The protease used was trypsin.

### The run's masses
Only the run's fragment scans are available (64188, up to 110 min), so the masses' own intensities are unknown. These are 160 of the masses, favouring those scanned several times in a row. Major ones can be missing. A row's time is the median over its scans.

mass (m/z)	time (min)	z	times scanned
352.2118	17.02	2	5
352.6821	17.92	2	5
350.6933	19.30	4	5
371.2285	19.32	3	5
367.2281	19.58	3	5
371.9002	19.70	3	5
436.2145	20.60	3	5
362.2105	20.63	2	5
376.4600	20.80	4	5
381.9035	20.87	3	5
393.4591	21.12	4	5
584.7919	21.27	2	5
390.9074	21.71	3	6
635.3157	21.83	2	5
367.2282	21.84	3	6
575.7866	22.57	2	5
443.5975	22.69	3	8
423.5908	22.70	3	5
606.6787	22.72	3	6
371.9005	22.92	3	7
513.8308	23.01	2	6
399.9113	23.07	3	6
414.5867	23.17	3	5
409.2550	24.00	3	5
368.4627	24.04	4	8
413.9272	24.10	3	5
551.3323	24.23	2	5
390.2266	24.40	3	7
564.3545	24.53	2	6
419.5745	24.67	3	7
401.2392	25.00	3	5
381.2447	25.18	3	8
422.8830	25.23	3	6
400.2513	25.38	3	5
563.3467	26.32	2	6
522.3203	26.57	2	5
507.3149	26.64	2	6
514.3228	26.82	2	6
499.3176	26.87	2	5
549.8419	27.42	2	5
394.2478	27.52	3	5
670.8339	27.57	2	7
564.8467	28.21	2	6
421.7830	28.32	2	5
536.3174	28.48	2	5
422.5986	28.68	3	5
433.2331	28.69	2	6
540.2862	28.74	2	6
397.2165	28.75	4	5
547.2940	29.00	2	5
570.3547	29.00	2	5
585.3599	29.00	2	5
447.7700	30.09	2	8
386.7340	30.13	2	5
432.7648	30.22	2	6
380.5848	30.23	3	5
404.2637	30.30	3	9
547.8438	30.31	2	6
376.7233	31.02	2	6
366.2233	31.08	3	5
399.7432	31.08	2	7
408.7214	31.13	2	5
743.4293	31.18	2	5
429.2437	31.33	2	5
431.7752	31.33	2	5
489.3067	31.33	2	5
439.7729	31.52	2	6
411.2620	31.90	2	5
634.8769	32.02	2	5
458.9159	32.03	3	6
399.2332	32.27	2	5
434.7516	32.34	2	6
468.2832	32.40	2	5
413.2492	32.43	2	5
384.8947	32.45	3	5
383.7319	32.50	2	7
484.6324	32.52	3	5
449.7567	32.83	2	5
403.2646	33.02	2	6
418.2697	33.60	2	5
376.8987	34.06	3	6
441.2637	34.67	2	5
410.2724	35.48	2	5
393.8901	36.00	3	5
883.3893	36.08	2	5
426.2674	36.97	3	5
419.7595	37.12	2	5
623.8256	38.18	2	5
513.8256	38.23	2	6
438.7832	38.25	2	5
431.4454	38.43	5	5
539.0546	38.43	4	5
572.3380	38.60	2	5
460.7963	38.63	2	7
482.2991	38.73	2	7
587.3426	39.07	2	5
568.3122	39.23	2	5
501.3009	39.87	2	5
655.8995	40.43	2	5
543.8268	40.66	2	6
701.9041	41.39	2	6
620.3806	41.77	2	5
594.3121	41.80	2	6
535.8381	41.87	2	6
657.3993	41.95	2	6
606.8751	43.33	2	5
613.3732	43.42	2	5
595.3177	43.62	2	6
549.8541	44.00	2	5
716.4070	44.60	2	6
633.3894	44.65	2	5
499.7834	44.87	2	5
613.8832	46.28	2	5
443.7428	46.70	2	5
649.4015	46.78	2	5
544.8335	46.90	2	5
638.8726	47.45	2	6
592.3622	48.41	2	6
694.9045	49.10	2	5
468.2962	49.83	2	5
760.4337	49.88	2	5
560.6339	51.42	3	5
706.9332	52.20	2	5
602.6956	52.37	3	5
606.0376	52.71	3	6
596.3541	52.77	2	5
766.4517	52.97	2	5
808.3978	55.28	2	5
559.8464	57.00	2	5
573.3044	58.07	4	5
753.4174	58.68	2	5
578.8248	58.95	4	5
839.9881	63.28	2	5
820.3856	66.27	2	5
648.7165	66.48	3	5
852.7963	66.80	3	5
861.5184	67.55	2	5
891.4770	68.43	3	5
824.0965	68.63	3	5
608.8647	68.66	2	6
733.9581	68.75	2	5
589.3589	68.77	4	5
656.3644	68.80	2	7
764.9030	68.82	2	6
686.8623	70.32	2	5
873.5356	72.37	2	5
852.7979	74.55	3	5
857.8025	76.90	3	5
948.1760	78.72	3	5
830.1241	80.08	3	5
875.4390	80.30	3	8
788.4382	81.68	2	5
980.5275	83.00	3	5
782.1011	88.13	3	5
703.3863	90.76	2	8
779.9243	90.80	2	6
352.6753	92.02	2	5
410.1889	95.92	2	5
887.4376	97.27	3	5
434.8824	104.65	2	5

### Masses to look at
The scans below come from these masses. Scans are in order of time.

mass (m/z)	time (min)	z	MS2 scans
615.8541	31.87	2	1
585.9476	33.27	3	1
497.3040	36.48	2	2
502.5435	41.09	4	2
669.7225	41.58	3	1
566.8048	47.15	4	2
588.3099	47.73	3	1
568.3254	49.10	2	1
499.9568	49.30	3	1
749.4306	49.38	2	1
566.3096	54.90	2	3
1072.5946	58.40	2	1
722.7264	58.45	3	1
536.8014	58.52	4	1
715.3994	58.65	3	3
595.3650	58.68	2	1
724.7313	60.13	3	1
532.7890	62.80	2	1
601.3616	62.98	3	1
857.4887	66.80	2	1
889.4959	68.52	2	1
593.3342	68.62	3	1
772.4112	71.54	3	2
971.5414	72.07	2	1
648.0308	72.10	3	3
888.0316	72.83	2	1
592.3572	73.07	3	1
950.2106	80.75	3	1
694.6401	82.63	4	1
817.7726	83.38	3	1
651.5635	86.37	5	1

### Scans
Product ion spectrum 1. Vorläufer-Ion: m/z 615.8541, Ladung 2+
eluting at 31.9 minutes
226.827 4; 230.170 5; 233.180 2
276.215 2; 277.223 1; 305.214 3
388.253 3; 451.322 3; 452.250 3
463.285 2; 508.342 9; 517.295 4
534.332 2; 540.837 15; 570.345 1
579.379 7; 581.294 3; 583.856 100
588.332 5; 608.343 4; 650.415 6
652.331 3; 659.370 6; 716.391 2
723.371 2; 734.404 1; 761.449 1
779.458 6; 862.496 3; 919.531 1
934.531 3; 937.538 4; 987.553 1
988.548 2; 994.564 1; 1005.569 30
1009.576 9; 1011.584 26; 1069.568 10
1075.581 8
Candidates:
* [Acetyl]-LGIDNPQK[TMTpro]: very weak, 25%
Matched peaks: cleaved tag (305.214), y1+ (451.322), y2+ (579.379), b6+ (652.331)

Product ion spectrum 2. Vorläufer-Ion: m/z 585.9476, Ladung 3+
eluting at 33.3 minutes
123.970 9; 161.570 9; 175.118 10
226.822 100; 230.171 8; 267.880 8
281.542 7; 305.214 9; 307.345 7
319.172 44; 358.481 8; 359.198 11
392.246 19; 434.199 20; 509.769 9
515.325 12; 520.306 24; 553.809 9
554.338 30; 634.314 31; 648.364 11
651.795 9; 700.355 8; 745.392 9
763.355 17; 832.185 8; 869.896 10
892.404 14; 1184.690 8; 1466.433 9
Candidates:
* [TMTpro]-SQQSEEESLDGSR: very strong, 99%
Matched peaks: y1+ (175.118), cleaved tag (305.214), y3+ (319.172), b1+ (392.246), y4+ (434.199), b2+ (520.306), y6+ (634.314), b3+ (648.364), y7+ (763.355), y8+ (892.404)

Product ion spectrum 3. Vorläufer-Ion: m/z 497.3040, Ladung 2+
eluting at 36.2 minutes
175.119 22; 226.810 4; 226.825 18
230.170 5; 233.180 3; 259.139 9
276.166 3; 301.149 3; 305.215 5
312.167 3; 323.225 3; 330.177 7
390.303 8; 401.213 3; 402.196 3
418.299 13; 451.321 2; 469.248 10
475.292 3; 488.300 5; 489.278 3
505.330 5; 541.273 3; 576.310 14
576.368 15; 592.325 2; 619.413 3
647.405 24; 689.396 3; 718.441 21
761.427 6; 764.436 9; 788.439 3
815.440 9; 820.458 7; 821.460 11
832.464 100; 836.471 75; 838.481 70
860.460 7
Candidates:
* [TMTpro]-ISAAATR: strong, 90%
Matched peaks: y1+ (175.119), y2-NH3+ (259.139), y2+ (276.166), internal SAAA (301.149), cleaved tag (305.215), y3-NH3+ (330.177), a1+ (390.303), y4-NH3+ (401.213), b1+ (418.299), parent-H2O++ (488.300), y5+ (489.278), b2+ (505.330), y6+ (576.310), b3+ (576.368), a4+ (619.413), b4+ (647.405), b5+ (718.441)

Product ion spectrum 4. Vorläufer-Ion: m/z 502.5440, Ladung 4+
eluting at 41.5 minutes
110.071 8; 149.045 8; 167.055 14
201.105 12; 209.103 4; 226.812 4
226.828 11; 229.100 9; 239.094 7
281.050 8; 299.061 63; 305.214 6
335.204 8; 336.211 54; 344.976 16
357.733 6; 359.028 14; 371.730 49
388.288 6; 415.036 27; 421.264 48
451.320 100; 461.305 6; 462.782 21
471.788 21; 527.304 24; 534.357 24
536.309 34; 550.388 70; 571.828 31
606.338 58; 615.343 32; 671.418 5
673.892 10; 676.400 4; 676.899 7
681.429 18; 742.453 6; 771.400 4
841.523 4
Candidates:
* TK[TMTpro]HAVTEASPMVK[TMTpro]: very strong, 99%
Matched peaks: immonium H (110.071), internal PM-CO (201.105), internal HA (209.103), internal PM (229.100), cleaved tag (305.214), b3++ (336.211), b4++ (371.730), b5++ (421.264), y1+ (451.320), b6-H2O++ (462.782), b6++ (471.788), b7-H2O++ (527.304), b2+ (534.357), b7++ (536.309), y2+ (550.388), b8++ (571.828), b9-H2O++ (606.338), b9++ (615.343), b3+ (671.418), y3+ (681.429), b4+ (742.453), b5+ (841.523)

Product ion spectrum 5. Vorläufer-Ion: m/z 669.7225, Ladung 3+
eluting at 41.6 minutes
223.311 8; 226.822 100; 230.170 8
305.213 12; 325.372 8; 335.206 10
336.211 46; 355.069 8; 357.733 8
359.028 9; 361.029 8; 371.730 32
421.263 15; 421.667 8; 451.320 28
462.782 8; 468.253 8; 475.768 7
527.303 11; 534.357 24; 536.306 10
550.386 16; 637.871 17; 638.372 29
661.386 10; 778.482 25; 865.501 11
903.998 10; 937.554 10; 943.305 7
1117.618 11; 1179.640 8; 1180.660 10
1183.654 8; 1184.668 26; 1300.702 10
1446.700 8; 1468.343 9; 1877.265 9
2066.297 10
The same neutral mass as scan 4, at another charge and at about the same time. Recurring here: that scan's b2+, b3++, b4++, b5++, b7++, y1+ and y2+.
Candidates:
* TK[TMTpro]HAVTEASPMVK[TMTpro]: very strong, 99%
Matched peaks: cleaved tag (305.213), b3++ (336.211), b4++ (371.730), b5++ (421.263), y1+ (451.320), b6-H2O++ (462.782), b7-H2O++ (527.303), b2+ (534.357), b7++ (536.306), y2+ (550.386), y4+ (778.482), y5+ (865.501)

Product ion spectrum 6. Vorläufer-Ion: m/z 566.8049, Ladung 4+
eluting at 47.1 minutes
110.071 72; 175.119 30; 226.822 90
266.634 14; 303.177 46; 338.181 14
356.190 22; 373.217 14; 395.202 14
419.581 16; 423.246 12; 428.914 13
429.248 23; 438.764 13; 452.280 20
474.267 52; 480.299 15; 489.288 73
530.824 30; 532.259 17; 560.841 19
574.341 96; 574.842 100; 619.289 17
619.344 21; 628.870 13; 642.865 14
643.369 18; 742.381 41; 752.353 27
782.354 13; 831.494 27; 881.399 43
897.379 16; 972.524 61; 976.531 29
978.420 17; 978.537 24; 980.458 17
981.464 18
Candidates:
* [TMTpro]-RGITINTSHVEYDTPTR: very strong, 99%
Matched peaks: immonium H (110.071), y1+ (175.119), y3-NH3+ (356.190), y3+ (373.217), b9+++ (428.914), y4+ (474.267), b6++ (480.299), b7++ (530.824), b8++ (574.341), b8++ 13C (574.842), b9++ (642.865), b9++ 13C (643.369), y6+ (752.353), y7+ (881.399), y8+ (980.458), y8+ 13C (981.464)

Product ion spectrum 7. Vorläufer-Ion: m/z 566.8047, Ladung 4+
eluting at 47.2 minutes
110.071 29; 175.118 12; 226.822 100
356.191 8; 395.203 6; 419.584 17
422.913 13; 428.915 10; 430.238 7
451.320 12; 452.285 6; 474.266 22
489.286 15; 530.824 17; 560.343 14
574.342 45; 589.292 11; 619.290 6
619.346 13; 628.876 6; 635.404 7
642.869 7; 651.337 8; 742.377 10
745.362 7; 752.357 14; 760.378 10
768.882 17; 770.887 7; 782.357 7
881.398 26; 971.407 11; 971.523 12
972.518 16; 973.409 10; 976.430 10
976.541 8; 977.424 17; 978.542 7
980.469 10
The same precursor as scan 6 and at about the same time. Shared peaks include that scan's b8++, b9++, b9+++, y1+, y4+, y6+, y7+ and y8+.
Candidates:
* [TMTpro]-RGITINTSHVEYDTPTR: very strong, 99%
Matched peaks: immonium H (110.071), y1+ (175.118), y3-NH3+ (356.191), b9+++ (428.915), y4+ (474.266), b7++ (530.824), b8++ (574.342), y5+ (589.292), b9++ (642.869), y6+ (752.357), y7+ (881.398), y8+ (980.469)

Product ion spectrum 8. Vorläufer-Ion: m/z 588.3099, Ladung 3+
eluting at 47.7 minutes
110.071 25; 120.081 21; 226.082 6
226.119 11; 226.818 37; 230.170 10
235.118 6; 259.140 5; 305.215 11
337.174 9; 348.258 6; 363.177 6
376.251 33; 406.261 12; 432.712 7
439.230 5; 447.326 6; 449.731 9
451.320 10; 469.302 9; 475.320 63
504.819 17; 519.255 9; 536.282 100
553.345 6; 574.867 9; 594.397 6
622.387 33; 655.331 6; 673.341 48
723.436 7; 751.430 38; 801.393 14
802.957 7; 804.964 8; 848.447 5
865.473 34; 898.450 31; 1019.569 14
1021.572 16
Candidates:
* [TMTpro]-AVFENPQHPYTR: very strong, 99%
Matched peaks: immonium H (110.071), immonium F (120.081), internal PQ (226.119), internal HP (235.118), y2-NH3+ (259.140), cleaved tag (305.215), y5++ (337.174), a1+ (348.258), internal PQH (363.177), b1+ (376.251), y3+ (439.230), a2+ (447.326), y7++ (449.731), b2+ (475.320), y4-NH3+ (519.255), y4+ (536.282), a3+ (594.397), b3+ (622.387), y5-H2O+ (655.331), y5+ (673.341), a4+ (723.436), b4+ (751.430), y6+ (801.393), b5-NH3+ (848.447), b5+ (865.473), y7+ (898.450)

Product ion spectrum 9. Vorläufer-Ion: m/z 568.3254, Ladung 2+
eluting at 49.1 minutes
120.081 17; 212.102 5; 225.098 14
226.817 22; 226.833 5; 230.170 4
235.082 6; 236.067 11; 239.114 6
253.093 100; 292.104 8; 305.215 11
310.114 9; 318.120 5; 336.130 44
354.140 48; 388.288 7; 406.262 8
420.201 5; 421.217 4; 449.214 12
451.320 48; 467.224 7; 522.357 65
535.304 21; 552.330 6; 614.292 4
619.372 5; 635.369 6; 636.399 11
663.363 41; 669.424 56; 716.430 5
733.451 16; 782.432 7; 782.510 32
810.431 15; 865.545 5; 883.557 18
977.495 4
Candidates:
* DHTLFAK[TMTpro]: very strong, 99%
Matched peaks: immonium F (120.081), a2+ (225.098), b2-H2O+ (235.082), internal HT (239.114), b2+ (253.093), cleaved tag (305.215), b3-H2O+ (336.130), b3+ (354.140), b4-H2O+ (449.214), y1+ (451.320), b4+ (467.224), y2+ (522.357), b5+ (614.292), y3+ (669.424), y4+ (782.510), y5-H2O+ (865.545), y5+ (883.557)

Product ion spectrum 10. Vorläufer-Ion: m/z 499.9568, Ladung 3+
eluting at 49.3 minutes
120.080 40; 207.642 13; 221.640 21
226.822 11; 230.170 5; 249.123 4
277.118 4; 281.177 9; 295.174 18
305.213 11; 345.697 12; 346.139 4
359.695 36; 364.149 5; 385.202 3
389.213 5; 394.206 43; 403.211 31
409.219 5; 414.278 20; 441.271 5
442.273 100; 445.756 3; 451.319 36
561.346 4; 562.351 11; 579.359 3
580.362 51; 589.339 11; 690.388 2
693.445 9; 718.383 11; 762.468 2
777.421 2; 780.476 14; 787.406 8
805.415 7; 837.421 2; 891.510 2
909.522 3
Candidates:
* [TMTpro]-HFESIEK[TMTpro]: very strong, 99%
Matched peaks: immonium F (120.080), b1++ (221.640), internal FE-CO (249.123), internal FE (277.118), b2++ (295.174), cleaved tag (305.213), internal FES-H2O (346.139), b3++ (359.695), internal FES (364.149), b4-H2O++ (394.206), b4++ (403.211), a1+ (414.278), b1+ (442.273), y1+ (451.319), a2+ (561.346), y2-H2O+ (562.351), y2+ (580.362), b2+ (589.339), a3+ (690.388), y3+ (693.445), b3+ (718.383), y4-H2O+ (762.468), a4+ (777.421), y4+ (780.476), b4-H2O+ (787.406), b4+ (805.415), y5-H2O+ (891.510), y5+ (909.522)

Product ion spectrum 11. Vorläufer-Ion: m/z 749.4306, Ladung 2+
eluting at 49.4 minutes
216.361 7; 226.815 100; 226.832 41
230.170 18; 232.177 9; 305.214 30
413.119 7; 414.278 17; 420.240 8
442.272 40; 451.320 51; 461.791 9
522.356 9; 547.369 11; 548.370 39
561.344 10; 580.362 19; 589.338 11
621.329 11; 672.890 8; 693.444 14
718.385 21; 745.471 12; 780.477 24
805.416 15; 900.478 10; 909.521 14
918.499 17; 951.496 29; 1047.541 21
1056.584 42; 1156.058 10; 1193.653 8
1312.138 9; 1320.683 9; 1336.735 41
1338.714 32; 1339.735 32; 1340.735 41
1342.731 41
The same neutral mass as scan 10, in a different charge state and at about the same time. Recurring here: scan 10's b2+, b3+, b4+, y1+, y2+, y3+, y4+ and y5+.
Candidates:
* [TMTpro]-HFESIEK[TMTpro]: very strong, 99%
Matched peaks: cleaved tag (305.214), a1+ (414.278), b1+ (442.272), y1+ (451.320), a2+ (561.344), y2+ (580.362), b2+ (589.338), y3+ (693.444), b3+ (718.385), y4+ (780.477), b4+ (805.416), y5+ (909.521), b5+ (918.499), b6+ (1047.541), y6+ (1056.584)

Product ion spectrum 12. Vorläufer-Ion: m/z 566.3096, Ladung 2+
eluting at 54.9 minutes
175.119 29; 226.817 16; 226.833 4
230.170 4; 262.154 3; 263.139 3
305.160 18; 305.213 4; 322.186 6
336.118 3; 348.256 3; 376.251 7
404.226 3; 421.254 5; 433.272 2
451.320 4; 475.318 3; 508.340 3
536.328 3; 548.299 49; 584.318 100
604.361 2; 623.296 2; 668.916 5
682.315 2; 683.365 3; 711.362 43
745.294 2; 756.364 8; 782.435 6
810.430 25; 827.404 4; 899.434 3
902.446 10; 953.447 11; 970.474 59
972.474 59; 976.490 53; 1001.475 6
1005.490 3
Candidates:
* [TMTpro]-AGDYVFR: very strong, 99%
Matched peaks: y1+ (175.119), internal YV (263.139), y2-NH3+ (305.160), cleaved tag (305.213), y2+ (322.186), internal GDY (336.118), a1+ (348.256), b1+ (376.251), y3-NH3+ (404.226), y3+ (421.254), b2+ (433.272), b3+ (548.299), y4+ (584.318), y5-NH3+ (682.315), a4+ (683.365), b4+ (711.362), y6+ (756.364), a5+ (782.435), b5+ (810.430)

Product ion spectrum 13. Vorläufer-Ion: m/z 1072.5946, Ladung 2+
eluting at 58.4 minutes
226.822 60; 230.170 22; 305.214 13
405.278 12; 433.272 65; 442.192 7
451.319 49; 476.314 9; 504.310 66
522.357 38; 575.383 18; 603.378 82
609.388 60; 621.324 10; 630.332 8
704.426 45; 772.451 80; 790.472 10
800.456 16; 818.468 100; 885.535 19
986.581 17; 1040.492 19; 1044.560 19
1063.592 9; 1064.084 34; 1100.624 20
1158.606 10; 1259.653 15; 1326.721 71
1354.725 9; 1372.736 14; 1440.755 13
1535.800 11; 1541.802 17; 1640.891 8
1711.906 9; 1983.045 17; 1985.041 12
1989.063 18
Candidates:
* [TMTpro]-QAVTNPENTIYSAK[TMTpro]: very strong, 99%
Matched peaks: cleaved tag (305.214), a1+ (405.278), b1+ (433.272), internal TNPE (442.192), y1+ (451.319), a2+ (476.314), b2+ (504.310), y2+ (522.357), a3+ (575.383), b3+ (603.378), y3+ (609.388), b4+ (704.426), y4+ (772.451), a5+ (790.472), b5-H2O+ (800.456), b5+ (818.468), y5+ (885.535), y6+ (986.581), b7+ (1044.560), parent-H2O++ (1063.592), parent-NH3++ (1064.084), y7+ (1100.624), b8+ (1158.606), b9+ (1259.653), y9+ (1326.721), b10-H2O+ (1354.725), b10+ (1372.736), y10+ (1440.755), b11+ (1535.800), y11+ (1541.802), y12+ (1640.891), y13+ (1711.906)

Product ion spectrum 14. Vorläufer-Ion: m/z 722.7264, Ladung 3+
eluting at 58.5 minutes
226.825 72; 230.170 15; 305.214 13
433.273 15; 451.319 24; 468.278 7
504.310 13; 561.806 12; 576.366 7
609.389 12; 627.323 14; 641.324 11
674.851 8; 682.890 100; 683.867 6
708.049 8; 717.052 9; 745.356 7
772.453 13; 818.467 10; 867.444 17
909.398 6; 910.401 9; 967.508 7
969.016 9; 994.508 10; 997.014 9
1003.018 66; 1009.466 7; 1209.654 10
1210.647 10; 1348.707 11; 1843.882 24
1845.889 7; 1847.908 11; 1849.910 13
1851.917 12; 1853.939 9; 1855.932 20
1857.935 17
Candidates:
* [TMTpro]-QAVTNPENTIYSAK[TMTpro] and a sodium ion in place of a proton (+21.982 Da), position not fixed by the fragments: weak, 40%
Matched peaks: cleaved tag (305.214), b1+ (433.273), y1+ (451.319), b2+ (504.310), y3+ (609.389), y9++ (674.851), parent-NH3+++ (717.052), y4+ (772.453), b5+ (818.467), y13++ (867.444), y9+ (1348.707)

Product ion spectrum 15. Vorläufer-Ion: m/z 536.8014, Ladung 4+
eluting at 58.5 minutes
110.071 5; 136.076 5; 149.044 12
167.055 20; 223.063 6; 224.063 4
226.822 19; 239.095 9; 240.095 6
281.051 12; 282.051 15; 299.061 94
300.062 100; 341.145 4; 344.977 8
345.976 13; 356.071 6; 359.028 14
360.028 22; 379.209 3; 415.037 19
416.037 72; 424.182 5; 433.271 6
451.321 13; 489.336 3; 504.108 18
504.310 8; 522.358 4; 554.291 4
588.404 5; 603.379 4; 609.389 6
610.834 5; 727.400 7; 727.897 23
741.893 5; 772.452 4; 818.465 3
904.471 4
Same neutral mass as scan 13, at another charge and at about the same time. The peaks in common include that scan's b1+, b2+, b3+, b5+, y1+, y2+, y3+ and y4+.
Candidates:
* [TMTpro]-QAVTNPENTIYSAK[TMTpro]: strong, 90%
Matched peaks: immonium Y (136.076), b1+ (433.271), y1+ (451.321), b2+ (504.310), y2+ (522.358), b3+ (603.379), y3+ (609.389), y4+ (772.452), b5+ (818.465)

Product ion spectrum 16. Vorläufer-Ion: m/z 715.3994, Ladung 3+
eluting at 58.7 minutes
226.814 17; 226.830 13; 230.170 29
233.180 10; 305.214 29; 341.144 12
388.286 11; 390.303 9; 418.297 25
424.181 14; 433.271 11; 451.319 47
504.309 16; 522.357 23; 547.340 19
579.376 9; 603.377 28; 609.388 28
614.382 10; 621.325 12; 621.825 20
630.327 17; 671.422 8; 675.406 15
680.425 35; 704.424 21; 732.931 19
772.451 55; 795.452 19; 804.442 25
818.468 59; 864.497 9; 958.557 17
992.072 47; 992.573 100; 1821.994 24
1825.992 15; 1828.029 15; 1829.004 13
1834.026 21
Same neutral mass as scan 15, at another charge and at about the same time. Shared peaks include scan 15's b1+, b2+, b3+, b5+, y1+, y2+, y3+ and y4+.
Candidates:
* [TMTpro]-QAVTNPENTIYSAK[TMTpro]: very strong, 99%
Matched peaks: cleaved tag (305.214), internal NPE (341.144), b1+ (433.271), y1+ (451.319), b2+ (504.309), y2+ (522.357), b3+ (603.377), y3+ (609.388), b4+ (704.424), y4+ (772.451), b5+ (818.468)

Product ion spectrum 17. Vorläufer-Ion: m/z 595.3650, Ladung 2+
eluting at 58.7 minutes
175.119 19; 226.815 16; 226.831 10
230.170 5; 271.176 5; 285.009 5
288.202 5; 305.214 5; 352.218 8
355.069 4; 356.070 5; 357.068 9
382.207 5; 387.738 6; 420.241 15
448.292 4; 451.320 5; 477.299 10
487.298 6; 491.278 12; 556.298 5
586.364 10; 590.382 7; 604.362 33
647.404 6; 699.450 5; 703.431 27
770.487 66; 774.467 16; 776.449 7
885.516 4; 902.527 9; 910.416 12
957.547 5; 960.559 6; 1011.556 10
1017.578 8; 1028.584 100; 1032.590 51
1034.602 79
Candidates:
* [TMTpro]-DAIVAQLR: very strong, 99%
Matched peaks: y1+ (175.119), y2-NH3+ (271.176), y2+ (288.202), cleaved tag (305.214), b1+ (420.241), y4+ (487.298), b2+ (491.278), y5+ (586.364), b3+ (604.362), y6+ (699.450), b4+ (703.431), y7+ (770.487), b5+ (774.467), b6+ (902.527)

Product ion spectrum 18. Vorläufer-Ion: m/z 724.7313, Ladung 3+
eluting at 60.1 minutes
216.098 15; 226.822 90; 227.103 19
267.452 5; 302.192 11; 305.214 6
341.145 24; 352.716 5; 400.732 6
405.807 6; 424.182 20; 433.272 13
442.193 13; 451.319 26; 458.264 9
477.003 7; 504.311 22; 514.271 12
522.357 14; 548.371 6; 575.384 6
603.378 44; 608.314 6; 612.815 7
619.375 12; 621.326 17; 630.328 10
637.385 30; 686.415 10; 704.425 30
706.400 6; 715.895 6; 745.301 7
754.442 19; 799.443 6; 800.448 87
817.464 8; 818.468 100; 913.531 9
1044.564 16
Relative to scan 15, the neutral mass is about 28.00 Da heavier. The peaks in common include scan 15's b1+, b2+, b3+, b5+, y1+ and y2+. Moved by the same mass: that scan's y3+ to 637.385, y4+ to 800.448.
Candidates:
* [TMTpro]-QAVTNPENTIYS[Formyl]AK[TMTpro]: strong, 90%
Matched peaks: internal TN (216.098), internal PE (227.103), cleaved tag (305.214), internal NPE (341.145), y4++ (400.732), b1+ (433.272), internal TNPE (442.193), y1+ (451.319), b2+ (504.311), y2+ (522.357), a3+ (575.384), b3+ (603.378), y3-H2O+ (619.375), y3+ (637.385), b4-H2O+ (686.415), b4+ (704.425), y4+ (800.448), b5+ (818.468), y5+ (913.531), b7+ (1044.564)

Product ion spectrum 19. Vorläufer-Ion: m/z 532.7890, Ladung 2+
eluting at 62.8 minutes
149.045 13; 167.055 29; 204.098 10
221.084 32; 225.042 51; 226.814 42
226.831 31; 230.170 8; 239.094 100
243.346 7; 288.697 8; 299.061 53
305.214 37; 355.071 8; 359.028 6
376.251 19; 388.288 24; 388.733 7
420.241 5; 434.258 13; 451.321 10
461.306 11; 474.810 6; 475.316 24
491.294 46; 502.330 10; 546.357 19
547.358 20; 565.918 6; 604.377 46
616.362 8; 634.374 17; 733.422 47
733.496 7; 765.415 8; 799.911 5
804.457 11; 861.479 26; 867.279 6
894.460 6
Candidates:
* [TMTpro]-WIEAGAN: moderate, 70%
Matched peaks: y2+ (204.098), cleaved tag (305.214), b1+ (491.294), b2+ (604.377), b3+ (733.422), b4+ (804.457), b5+ (861.479)

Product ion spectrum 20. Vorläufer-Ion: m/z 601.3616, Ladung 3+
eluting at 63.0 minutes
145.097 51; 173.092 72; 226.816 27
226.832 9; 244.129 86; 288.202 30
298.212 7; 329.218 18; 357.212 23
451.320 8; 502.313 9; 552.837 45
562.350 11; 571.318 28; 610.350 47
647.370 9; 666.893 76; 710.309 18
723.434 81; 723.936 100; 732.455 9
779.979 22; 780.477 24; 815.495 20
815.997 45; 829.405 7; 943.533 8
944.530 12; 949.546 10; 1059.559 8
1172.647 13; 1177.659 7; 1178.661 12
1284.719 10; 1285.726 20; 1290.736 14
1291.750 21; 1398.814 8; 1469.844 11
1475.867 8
Candidates:
* TAAILLDTK[TMTpro]GPEIR: very strong, 99%
Matched peaks: a2+ (145.097), b2+ (173.092), b3+ (244.129), y2+ (288.202), internal AIL (298.212), a4+ (329.218), b4+ (357.212), y6++ (502.313), y7++ (552.837), y5+ (571.318), y8++ (610.350), y9++ (666.893), y10++ (723.434), y10++ 13C (723.936), y11++ (779.979), y11++ 13C (780.477), y12++ (815.495)

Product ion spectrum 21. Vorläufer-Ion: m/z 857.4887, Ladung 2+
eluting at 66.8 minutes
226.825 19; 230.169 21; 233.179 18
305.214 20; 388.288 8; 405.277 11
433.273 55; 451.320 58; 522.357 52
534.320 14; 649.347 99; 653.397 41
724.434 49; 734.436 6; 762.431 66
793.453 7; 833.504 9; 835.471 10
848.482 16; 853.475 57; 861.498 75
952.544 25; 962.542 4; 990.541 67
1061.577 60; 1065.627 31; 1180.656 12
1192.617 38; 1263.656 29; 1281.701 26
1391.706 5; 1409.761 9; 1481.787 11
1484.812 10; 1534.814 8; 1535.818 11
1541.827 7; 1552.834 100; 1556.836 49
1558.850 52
Candidates:
* [TMTpro]-QTDLVEAMAK[TMTpro]: very strong, 99%
Matched peaks: cleaved tag (305.214), a1+ (405.277), b1+ (433.273), y1+ (451.320), y2+ (522.357), b2+ (534.320), b3+ (649.347), y3+ (653.397), y4+ (724.434), a4+ (734.436), b4+ (762.431), a5+ (833.504), y5-H2O+ (835.471), parent-H2O++ (848.482), y5+ (853.475), b5+ (861.498), y6+ (952.544), a6+ (962.542), b6+ (990.541), b7+ (1061.577), y7+ (1065.627), y8+ (1180.656), b8+ (1192.617), b9+ (1263.656), y9+ (1281.701)

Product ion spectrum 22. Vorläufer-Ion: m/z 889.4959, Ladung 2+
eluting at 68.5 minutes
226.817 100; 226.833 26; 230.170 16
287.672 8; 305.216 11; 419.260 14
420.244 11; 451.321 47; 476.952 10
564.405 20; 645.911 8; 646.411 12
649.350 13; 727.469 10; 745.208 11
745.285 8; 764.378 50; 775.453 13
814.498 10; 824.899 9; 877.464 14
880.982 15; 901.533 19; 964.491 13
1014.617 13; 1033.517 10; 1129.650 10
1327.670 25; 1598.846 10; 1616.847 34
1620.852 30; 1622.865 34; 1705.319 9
Candidates:
* [TMTpro]-NTEDLSSYLK[TMTpro]: very strong, 99%
Matched peaks: cleaved tag (305.216), b1+ (419.260), y1+ (451.321), y2+ (564.405), b3+ (649.350), y3+ (727.469), b4+ (764.378), y4+ (814.498), b5+ (877.464), parent-NH3++ (880.982), y5+ (901.533), b6+ (964.491), y6+ (1014.617), b7-H2O+ (1033.517), y7+ (1129.650), b9+ (1327.670)

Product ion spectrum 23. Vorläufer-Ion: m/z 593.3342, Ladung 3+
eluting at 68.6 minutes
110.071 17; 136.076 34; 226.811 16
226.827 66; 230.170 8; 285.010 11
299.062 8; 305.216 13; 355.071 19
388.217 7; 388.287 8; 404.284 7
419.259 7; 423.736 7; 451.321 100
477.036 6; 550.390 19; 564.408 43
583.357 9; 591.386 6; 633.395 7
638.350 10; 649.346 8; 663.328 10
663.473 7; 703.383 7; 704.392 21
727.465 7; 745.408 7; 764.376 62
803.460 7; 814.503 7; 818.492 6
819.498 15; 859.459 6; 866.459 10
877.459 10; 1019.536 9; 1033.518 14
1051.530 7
The same neutral mass as scan 22, in a different charge state and at about the same time. Shared peaks include that scan's b1+, b3+, b4+, b5+, y1+, y2+, y3+ and y4+.
Candidates:
* [TMTpro]-NTEDLSSYLK[TMTpro]: very strong, 99%
Matched peaks: immonium Y (136.076), cleaved tag (305.216), b1+ (419.259), y1+ (451.321), y2+ (564.408), b3+ (649.346), y3+ (727.465), b4+ (764.376), y4+ (814.503), b5-H2O+ (859.459), b5+ (877.459), b7-H2O+ (1033.518), b7+ (1051.530)

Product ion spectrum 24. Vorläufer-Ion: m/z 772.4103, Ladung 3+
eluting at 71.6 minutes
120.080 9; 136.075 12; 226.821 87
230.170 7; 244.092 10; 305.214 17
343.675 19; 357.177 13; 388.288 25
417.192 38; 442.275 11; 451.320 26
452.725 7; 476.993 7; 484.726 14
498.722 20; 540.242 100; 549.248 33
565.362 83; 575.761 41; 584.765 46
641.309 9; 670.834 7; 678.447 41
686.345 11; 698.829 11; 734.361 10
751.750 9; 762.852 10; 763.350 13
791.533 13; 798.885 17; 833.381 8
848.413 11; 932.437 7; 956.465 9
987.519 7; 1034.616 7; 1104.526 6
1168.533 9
Candidates:
* [TMTpro]-HEDM[Oxidation]YTAINELINK[TMTpro]: very strong, 99%
Matched peaks: immonium Y (136.075), internal NE (244.092), cleaved tag (305.214), b3++ (343.675), internal INE (357.177), b4++ (417.192), b1+ (442.275), y1+ (451.320), b5++ (498.722), b6-H2O++ (540.242), b6++ (549.248), y2+ (565.362), b7-H2O++ (575.761), b7++ (584.765), b8++ (641.309), y3+ (678.447), b3+ (686.345), b10++ (762.852), b10++ 13C (763.350), y4+ (791.533), b4+ (833.381), y6+ (1034.616), b7-CH4SO+ (1104.526), b7+ (1168.533)

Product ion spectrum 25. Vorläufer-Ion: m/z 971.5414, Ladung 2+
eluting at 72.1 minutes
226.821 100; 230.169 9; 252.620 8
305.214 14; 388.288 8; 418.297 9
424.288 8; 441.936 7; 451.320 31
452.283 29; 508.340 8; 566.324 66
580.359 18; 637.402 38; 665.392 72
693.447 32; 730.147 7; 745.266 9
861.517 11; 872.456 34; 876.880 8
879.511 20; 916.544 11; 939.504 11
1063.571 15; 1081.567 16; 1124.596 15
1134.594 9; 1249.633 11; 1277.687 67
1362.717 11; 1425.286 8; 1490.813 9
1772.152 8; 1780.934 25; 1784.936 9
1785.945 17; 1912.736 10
Candidates:
* [TMTpro]-FNVPVSDADIEK[TMTpro]: very strong, 99%
Matched peaks: cleaved tag (305.214), a1+ (424.288), y1+ (451.320), b1+ (452.283), b2+ (566.324), y2+ (580.359), a3+ (637.402), b3+ (665.392), y3+ (693.447), b5+ (861.517), y5+ (879.511), b7+ (1063.571), y7+ (1081.567), b8+ (1134.594), b9+ (1249.633), y9+ (1277.687), b10+ (1362.717), y11+ (1490.813)

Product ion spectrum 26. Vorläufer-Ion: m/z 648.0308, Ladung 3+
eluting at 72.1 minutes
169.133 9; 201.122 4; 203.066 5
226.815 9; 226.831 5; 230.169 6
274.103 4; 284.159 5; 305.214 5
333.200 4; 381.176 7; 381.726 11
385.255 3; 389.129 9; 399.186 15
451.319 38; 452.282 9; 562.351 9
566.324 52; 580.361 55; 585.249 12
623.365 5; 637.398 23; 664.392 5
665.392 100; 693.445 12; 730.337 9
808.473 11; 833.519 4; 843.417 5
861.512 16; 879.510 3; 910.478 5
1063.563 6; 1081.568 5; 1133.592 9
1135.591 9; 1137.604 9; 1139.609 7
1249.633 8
Same neutral mass as scan 25, at another charge and at about the same time. Recurring here: scan 25's b5+, b7+, b9+, y1+, y2+, y3+, y5+ and y7+.
Candidates:
* [TMTpro]-FNVPVSDADIEK[TMTpro]: very strong, 99%
Matched peaks: internal SD (203.066), internal SDA (274.103), internal PVS (284.159), cleaved tag (305.214), internal SDAD (389.129), internal PVSD (399.186), y1+ (451.319), b1+ (452.282), y2-H2O+ (562.351), b2+ (566.324), y2+ (580.361), internal PVSDAD (585.249), a3+ (637.398), b3+ (665.392), y3+ (693.445), y4+ (808.473), a5+ (833.519), b5+ (861.512), y5+ (879.510), b7+ (1063.563), y7+ (1081.568), b9+ (1249.633)

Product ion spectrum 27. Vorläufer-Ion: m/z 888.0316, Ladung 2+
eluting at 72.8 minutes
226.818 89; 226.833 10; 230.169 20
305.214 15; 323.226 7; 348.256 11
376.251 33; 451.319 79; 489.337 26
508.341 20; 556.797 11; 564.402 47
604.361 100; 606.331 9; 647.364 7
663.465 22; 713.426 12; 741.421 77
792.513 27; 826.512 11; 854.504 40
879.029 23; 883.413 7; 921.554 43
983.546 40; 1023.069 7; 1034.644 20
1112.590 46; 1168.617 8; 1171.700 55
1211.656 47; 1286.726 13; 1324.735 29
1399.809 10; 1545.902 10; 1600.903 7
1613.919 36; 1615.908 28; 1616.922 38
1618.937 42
Candidates:
* [TMTpro]-ALDHIEEVIK[TMTpro]: very strong, 99%
Matched peaks: cleaved tag (305.214), a1+ (348.256), b1+ (376.251), y1+ (451.319), b2+ (489.337), b7++ (556.797), y2+ (564.402), b3+ (604.361), b8++ (606.331), y3+ (663.465), a4+ (713.426), b4+ (741.421), y4+ (792.513), a5+ (826.512), b5+ (854.504), parent-H2O++ (879.029), y5+ (921.554), b6+ (983.546), y6+ (1034.644), b7+ (1112.590), y7+ (1171.700), b8+ (1211.656), y8+ (1286.726), b9+ (1324.735), y9+ (1399.809)

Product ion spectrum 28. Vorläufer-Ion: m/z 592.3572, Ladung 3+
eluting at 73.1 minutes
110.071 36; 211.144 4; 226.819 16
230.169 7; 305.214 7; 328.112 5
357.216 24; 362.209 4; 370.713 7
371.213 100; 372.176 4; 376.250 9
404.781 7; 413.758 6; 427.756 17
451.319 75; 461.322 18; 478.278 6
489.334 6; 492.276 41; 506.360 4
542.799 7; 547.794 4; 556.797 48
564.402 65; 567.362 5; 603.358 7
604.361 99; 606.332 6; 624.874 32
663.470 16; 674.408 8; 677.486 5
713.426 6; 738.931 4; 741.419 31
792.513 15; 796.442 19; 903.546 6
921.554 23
The same neutral mass as scan 27, at another charge and at about the same time. The peaks in common include that scan's b4+, b7++, b8++, y1+, y2+, y3+, y4+ and y5+.
Candidates:
* [TMTpro]-ALDHIEEVIK[TMTpro]: very strong, 99%
Matched peaks: immonium H (110.071), cleaved tag (305.214), b4-H2O++ (362.209), b4++ (371.213), internal IEE (372.176), b1+ (376.250), b5++ (427.756), y1+ (451.319), b2+ (489.334), b6++ (492.276), b7-H2O++ (547.794), b7++ (556.797), y2+ (564.402), b3+ (604.361), b8++ (606.332), y3+ (663.470), a4+ (713.426), b4+ (741.419), y4+ (792.513), y5-H2O+ (903.546), y5+ (921.554)

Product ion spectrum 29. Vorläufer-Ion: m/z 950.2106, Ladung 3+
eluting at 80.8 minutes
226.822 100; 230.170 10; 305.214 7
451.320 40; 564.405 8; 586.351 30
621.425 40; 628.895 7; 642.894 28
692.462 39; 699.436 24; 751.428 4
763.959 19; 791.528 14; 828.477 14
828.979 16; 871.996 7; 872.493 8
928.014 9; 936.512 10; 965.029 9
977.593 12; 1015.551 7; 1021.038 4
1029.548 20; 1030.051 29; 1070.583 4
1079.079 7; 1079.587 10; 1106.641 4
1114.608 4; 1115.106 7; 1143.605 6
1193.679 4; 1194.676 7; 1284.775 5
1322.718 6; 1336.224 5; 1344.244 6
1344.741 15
Candidates:
* [TMTpro]-GFK[TMTpro]TEIIEESEGEVAGIK[TMTpro]: very strong, 99%
Matched peaks: cleaved tag (305.214), y1+ (451.320), y2+ (564.405), b5++ (586.351), y3+ (621.425), b6++ (642.894), y4+ (692.462), b7++ (699.436), b8++ (763.959), y5+ (791.528), b9++ (828.477), b9++ 13C (828.979), b10++ (871.996), b10++ 13C (872.493), b11-NH3++ (928.014), b11++ (936.512), b12++ (965.029), y7+ (977.593), b13-NH3++ (1021.038), b13++ (1029.548), b13++ 13C (1030.051), b14-NH3++ (1070.583), b14++ (1079.079), b14++ 13C (1079.587), y8+ (1106.641), b15++ (1114.608), b15++ 13C (1115.106), y9+ (1193.679), b6+ (1284.775), y10+ (1322.718)

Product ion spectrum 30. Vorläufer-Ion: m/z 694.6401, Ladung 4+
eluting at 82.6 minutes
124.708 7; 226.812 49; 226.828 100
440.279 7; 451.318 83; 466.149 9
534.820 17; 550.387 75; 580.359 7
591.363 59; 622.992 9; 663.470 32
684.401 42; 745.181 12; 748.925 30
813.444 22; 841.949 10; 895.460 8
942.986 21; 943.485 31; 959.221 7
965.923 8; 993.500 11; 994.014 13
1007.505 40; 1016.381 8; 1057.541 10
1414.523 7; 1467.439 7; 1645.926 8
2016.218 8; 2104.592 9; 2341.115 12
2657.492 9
Candidates:
* [TMTpro]-MAEK[TMTpro]IWEEGSDEVLVK[TMTpro]: very strong, 99%
Matched peaks: y1+ (451.318), b4++ (534.820), y2+ (550.387), b5++ (591.363), y3+ (663.470), b6++ (684.401), b7++ (748.925), b8++ (813.444), b9++ (841.949), b11++ (942.986), b11++ 13C (943.485), b12++ (1007.505)

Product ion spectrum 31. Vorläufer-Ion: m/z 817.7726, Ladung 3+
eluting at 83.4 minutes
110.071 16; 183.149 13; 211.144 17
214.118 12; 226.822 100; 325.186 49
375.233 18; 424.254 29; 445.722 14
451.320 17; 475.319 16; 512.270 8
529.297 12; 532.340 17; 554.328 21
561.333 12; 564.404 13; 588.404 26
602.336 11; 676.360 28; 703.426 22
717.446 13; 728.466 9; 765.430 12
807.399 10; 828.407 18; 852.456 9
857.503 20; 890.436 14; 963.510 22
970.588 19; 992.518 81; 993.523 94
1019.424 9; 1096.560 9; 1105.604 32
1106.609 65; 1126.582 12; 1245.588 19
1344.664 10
Candidates:
* [TMTpro]-NIPVELHVLLN[Deamidated]DDAETPTR: moderate, 70%
Matched peaks: immonium H (110.071), b2+ (532.340), b7++ (554.328), b4+ (728.466), b5+ (857.503), b6+ (970.588), y9+ (1019.424), y11+ (1245.588), y12+ (1344.664)

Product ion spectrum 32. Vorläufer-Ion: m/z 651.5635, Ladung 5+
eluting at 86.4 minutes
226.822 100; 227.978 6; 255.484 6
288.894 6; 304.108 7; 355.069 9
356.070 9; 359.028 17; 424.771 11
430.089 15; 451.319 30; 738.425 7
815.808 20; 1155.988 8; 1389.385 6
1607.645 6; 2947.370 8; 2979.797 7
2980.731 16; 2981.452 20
Candidates: no reliable match

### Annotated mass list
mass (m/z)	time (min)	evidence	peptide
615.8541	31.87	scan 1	[Acetyl]-LGIDNPQK[TMTpro] (only a guess)
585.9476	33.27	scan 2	[TMTpro]-SQQSEEESLDGSR
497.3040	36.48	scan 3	[TMTpro]-ISAAATR
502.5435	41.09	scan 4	TK[TMTpro]HAVTEASPMVK[TMTpro]
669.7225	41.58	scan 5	TK[TMTpro]HAVTEASPMVK[TMTpro]
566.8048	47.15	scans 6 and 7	[TMTpro]-RGITINTSHVEYDTPTR
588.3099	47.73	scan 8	[TMTpro]-AVFENPQHPYTR
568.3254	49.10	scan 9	DHTLFAK[TMTpro]
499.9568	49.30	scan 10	[TMTpro]-HFESIEK[TMTpro]
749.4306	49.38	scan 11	[TMTpro]-HFESIEK[TMTpro]
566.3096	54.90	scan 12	[TMTpro]-AGDYVFR
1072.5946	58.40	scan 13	[TMTpro]-QAVTNPENTIYSAK[TMTpro]
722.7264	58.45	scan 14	[TMTpro]-QAVTNPENTIYSAK[TMTpro] plus a sodium ion in place of a proton (+21.982 Da), site not determined (only a guess)
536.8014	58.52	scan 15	[TMTpro]-QAVTNPENTIYSAK[TMTpro]
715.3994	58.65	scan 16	[TMTpro]-QAVTNPENTIYSAK[TMTpro]
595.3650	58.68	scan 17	[TMTpro]-DAIVAQLR
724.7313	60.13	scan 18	[TMTpro]-QAVTNPENTIYS[Formyl]AK[TMTpro]
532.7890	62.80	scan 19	[TMTpro]-WIEAGAN (uncertain)
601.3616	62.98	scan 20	TAAILLDTK[TMTpro]GPEIR
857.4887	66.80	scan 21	[TMTpro]-QTDLVEAMAK[TMTpro]
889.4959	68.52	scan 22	[TMTpro]-NTEDLSSYLK[TMTpro]
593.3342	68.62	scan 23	[TMTpro]-NTEDLSSYLK[TMTpro]
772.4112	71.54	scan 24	[TMTpro]-HEDM[Oxidation]YTAINELINK[TMTpro]
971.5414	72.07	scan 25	[TMTpro]-FNVPVSDADIEK[TMTpro]
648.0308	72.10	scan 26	[TMTpro]-FNVPVSDADIEK[TMTpro]
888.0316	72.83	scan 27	[TMTpro]-ALDHIEEVIK[TMTpro]
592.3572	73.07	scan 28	[TMTpro]-ALDHIEEVIK[TMTpro]
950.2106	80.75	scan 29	[TMTpro]-GFK[TMTpro]TEIIEESEGEVAGIK[TMTpro]
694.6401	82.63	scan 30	[TMTpro]-MAEK[TMTpro]IWEEGSDEVLVK[TMTpro]
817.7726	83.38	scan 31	[TMTpro]-NIPVELHVLLN[Deamidated]DDAETPTR (uncertain)
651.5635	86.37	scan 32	no label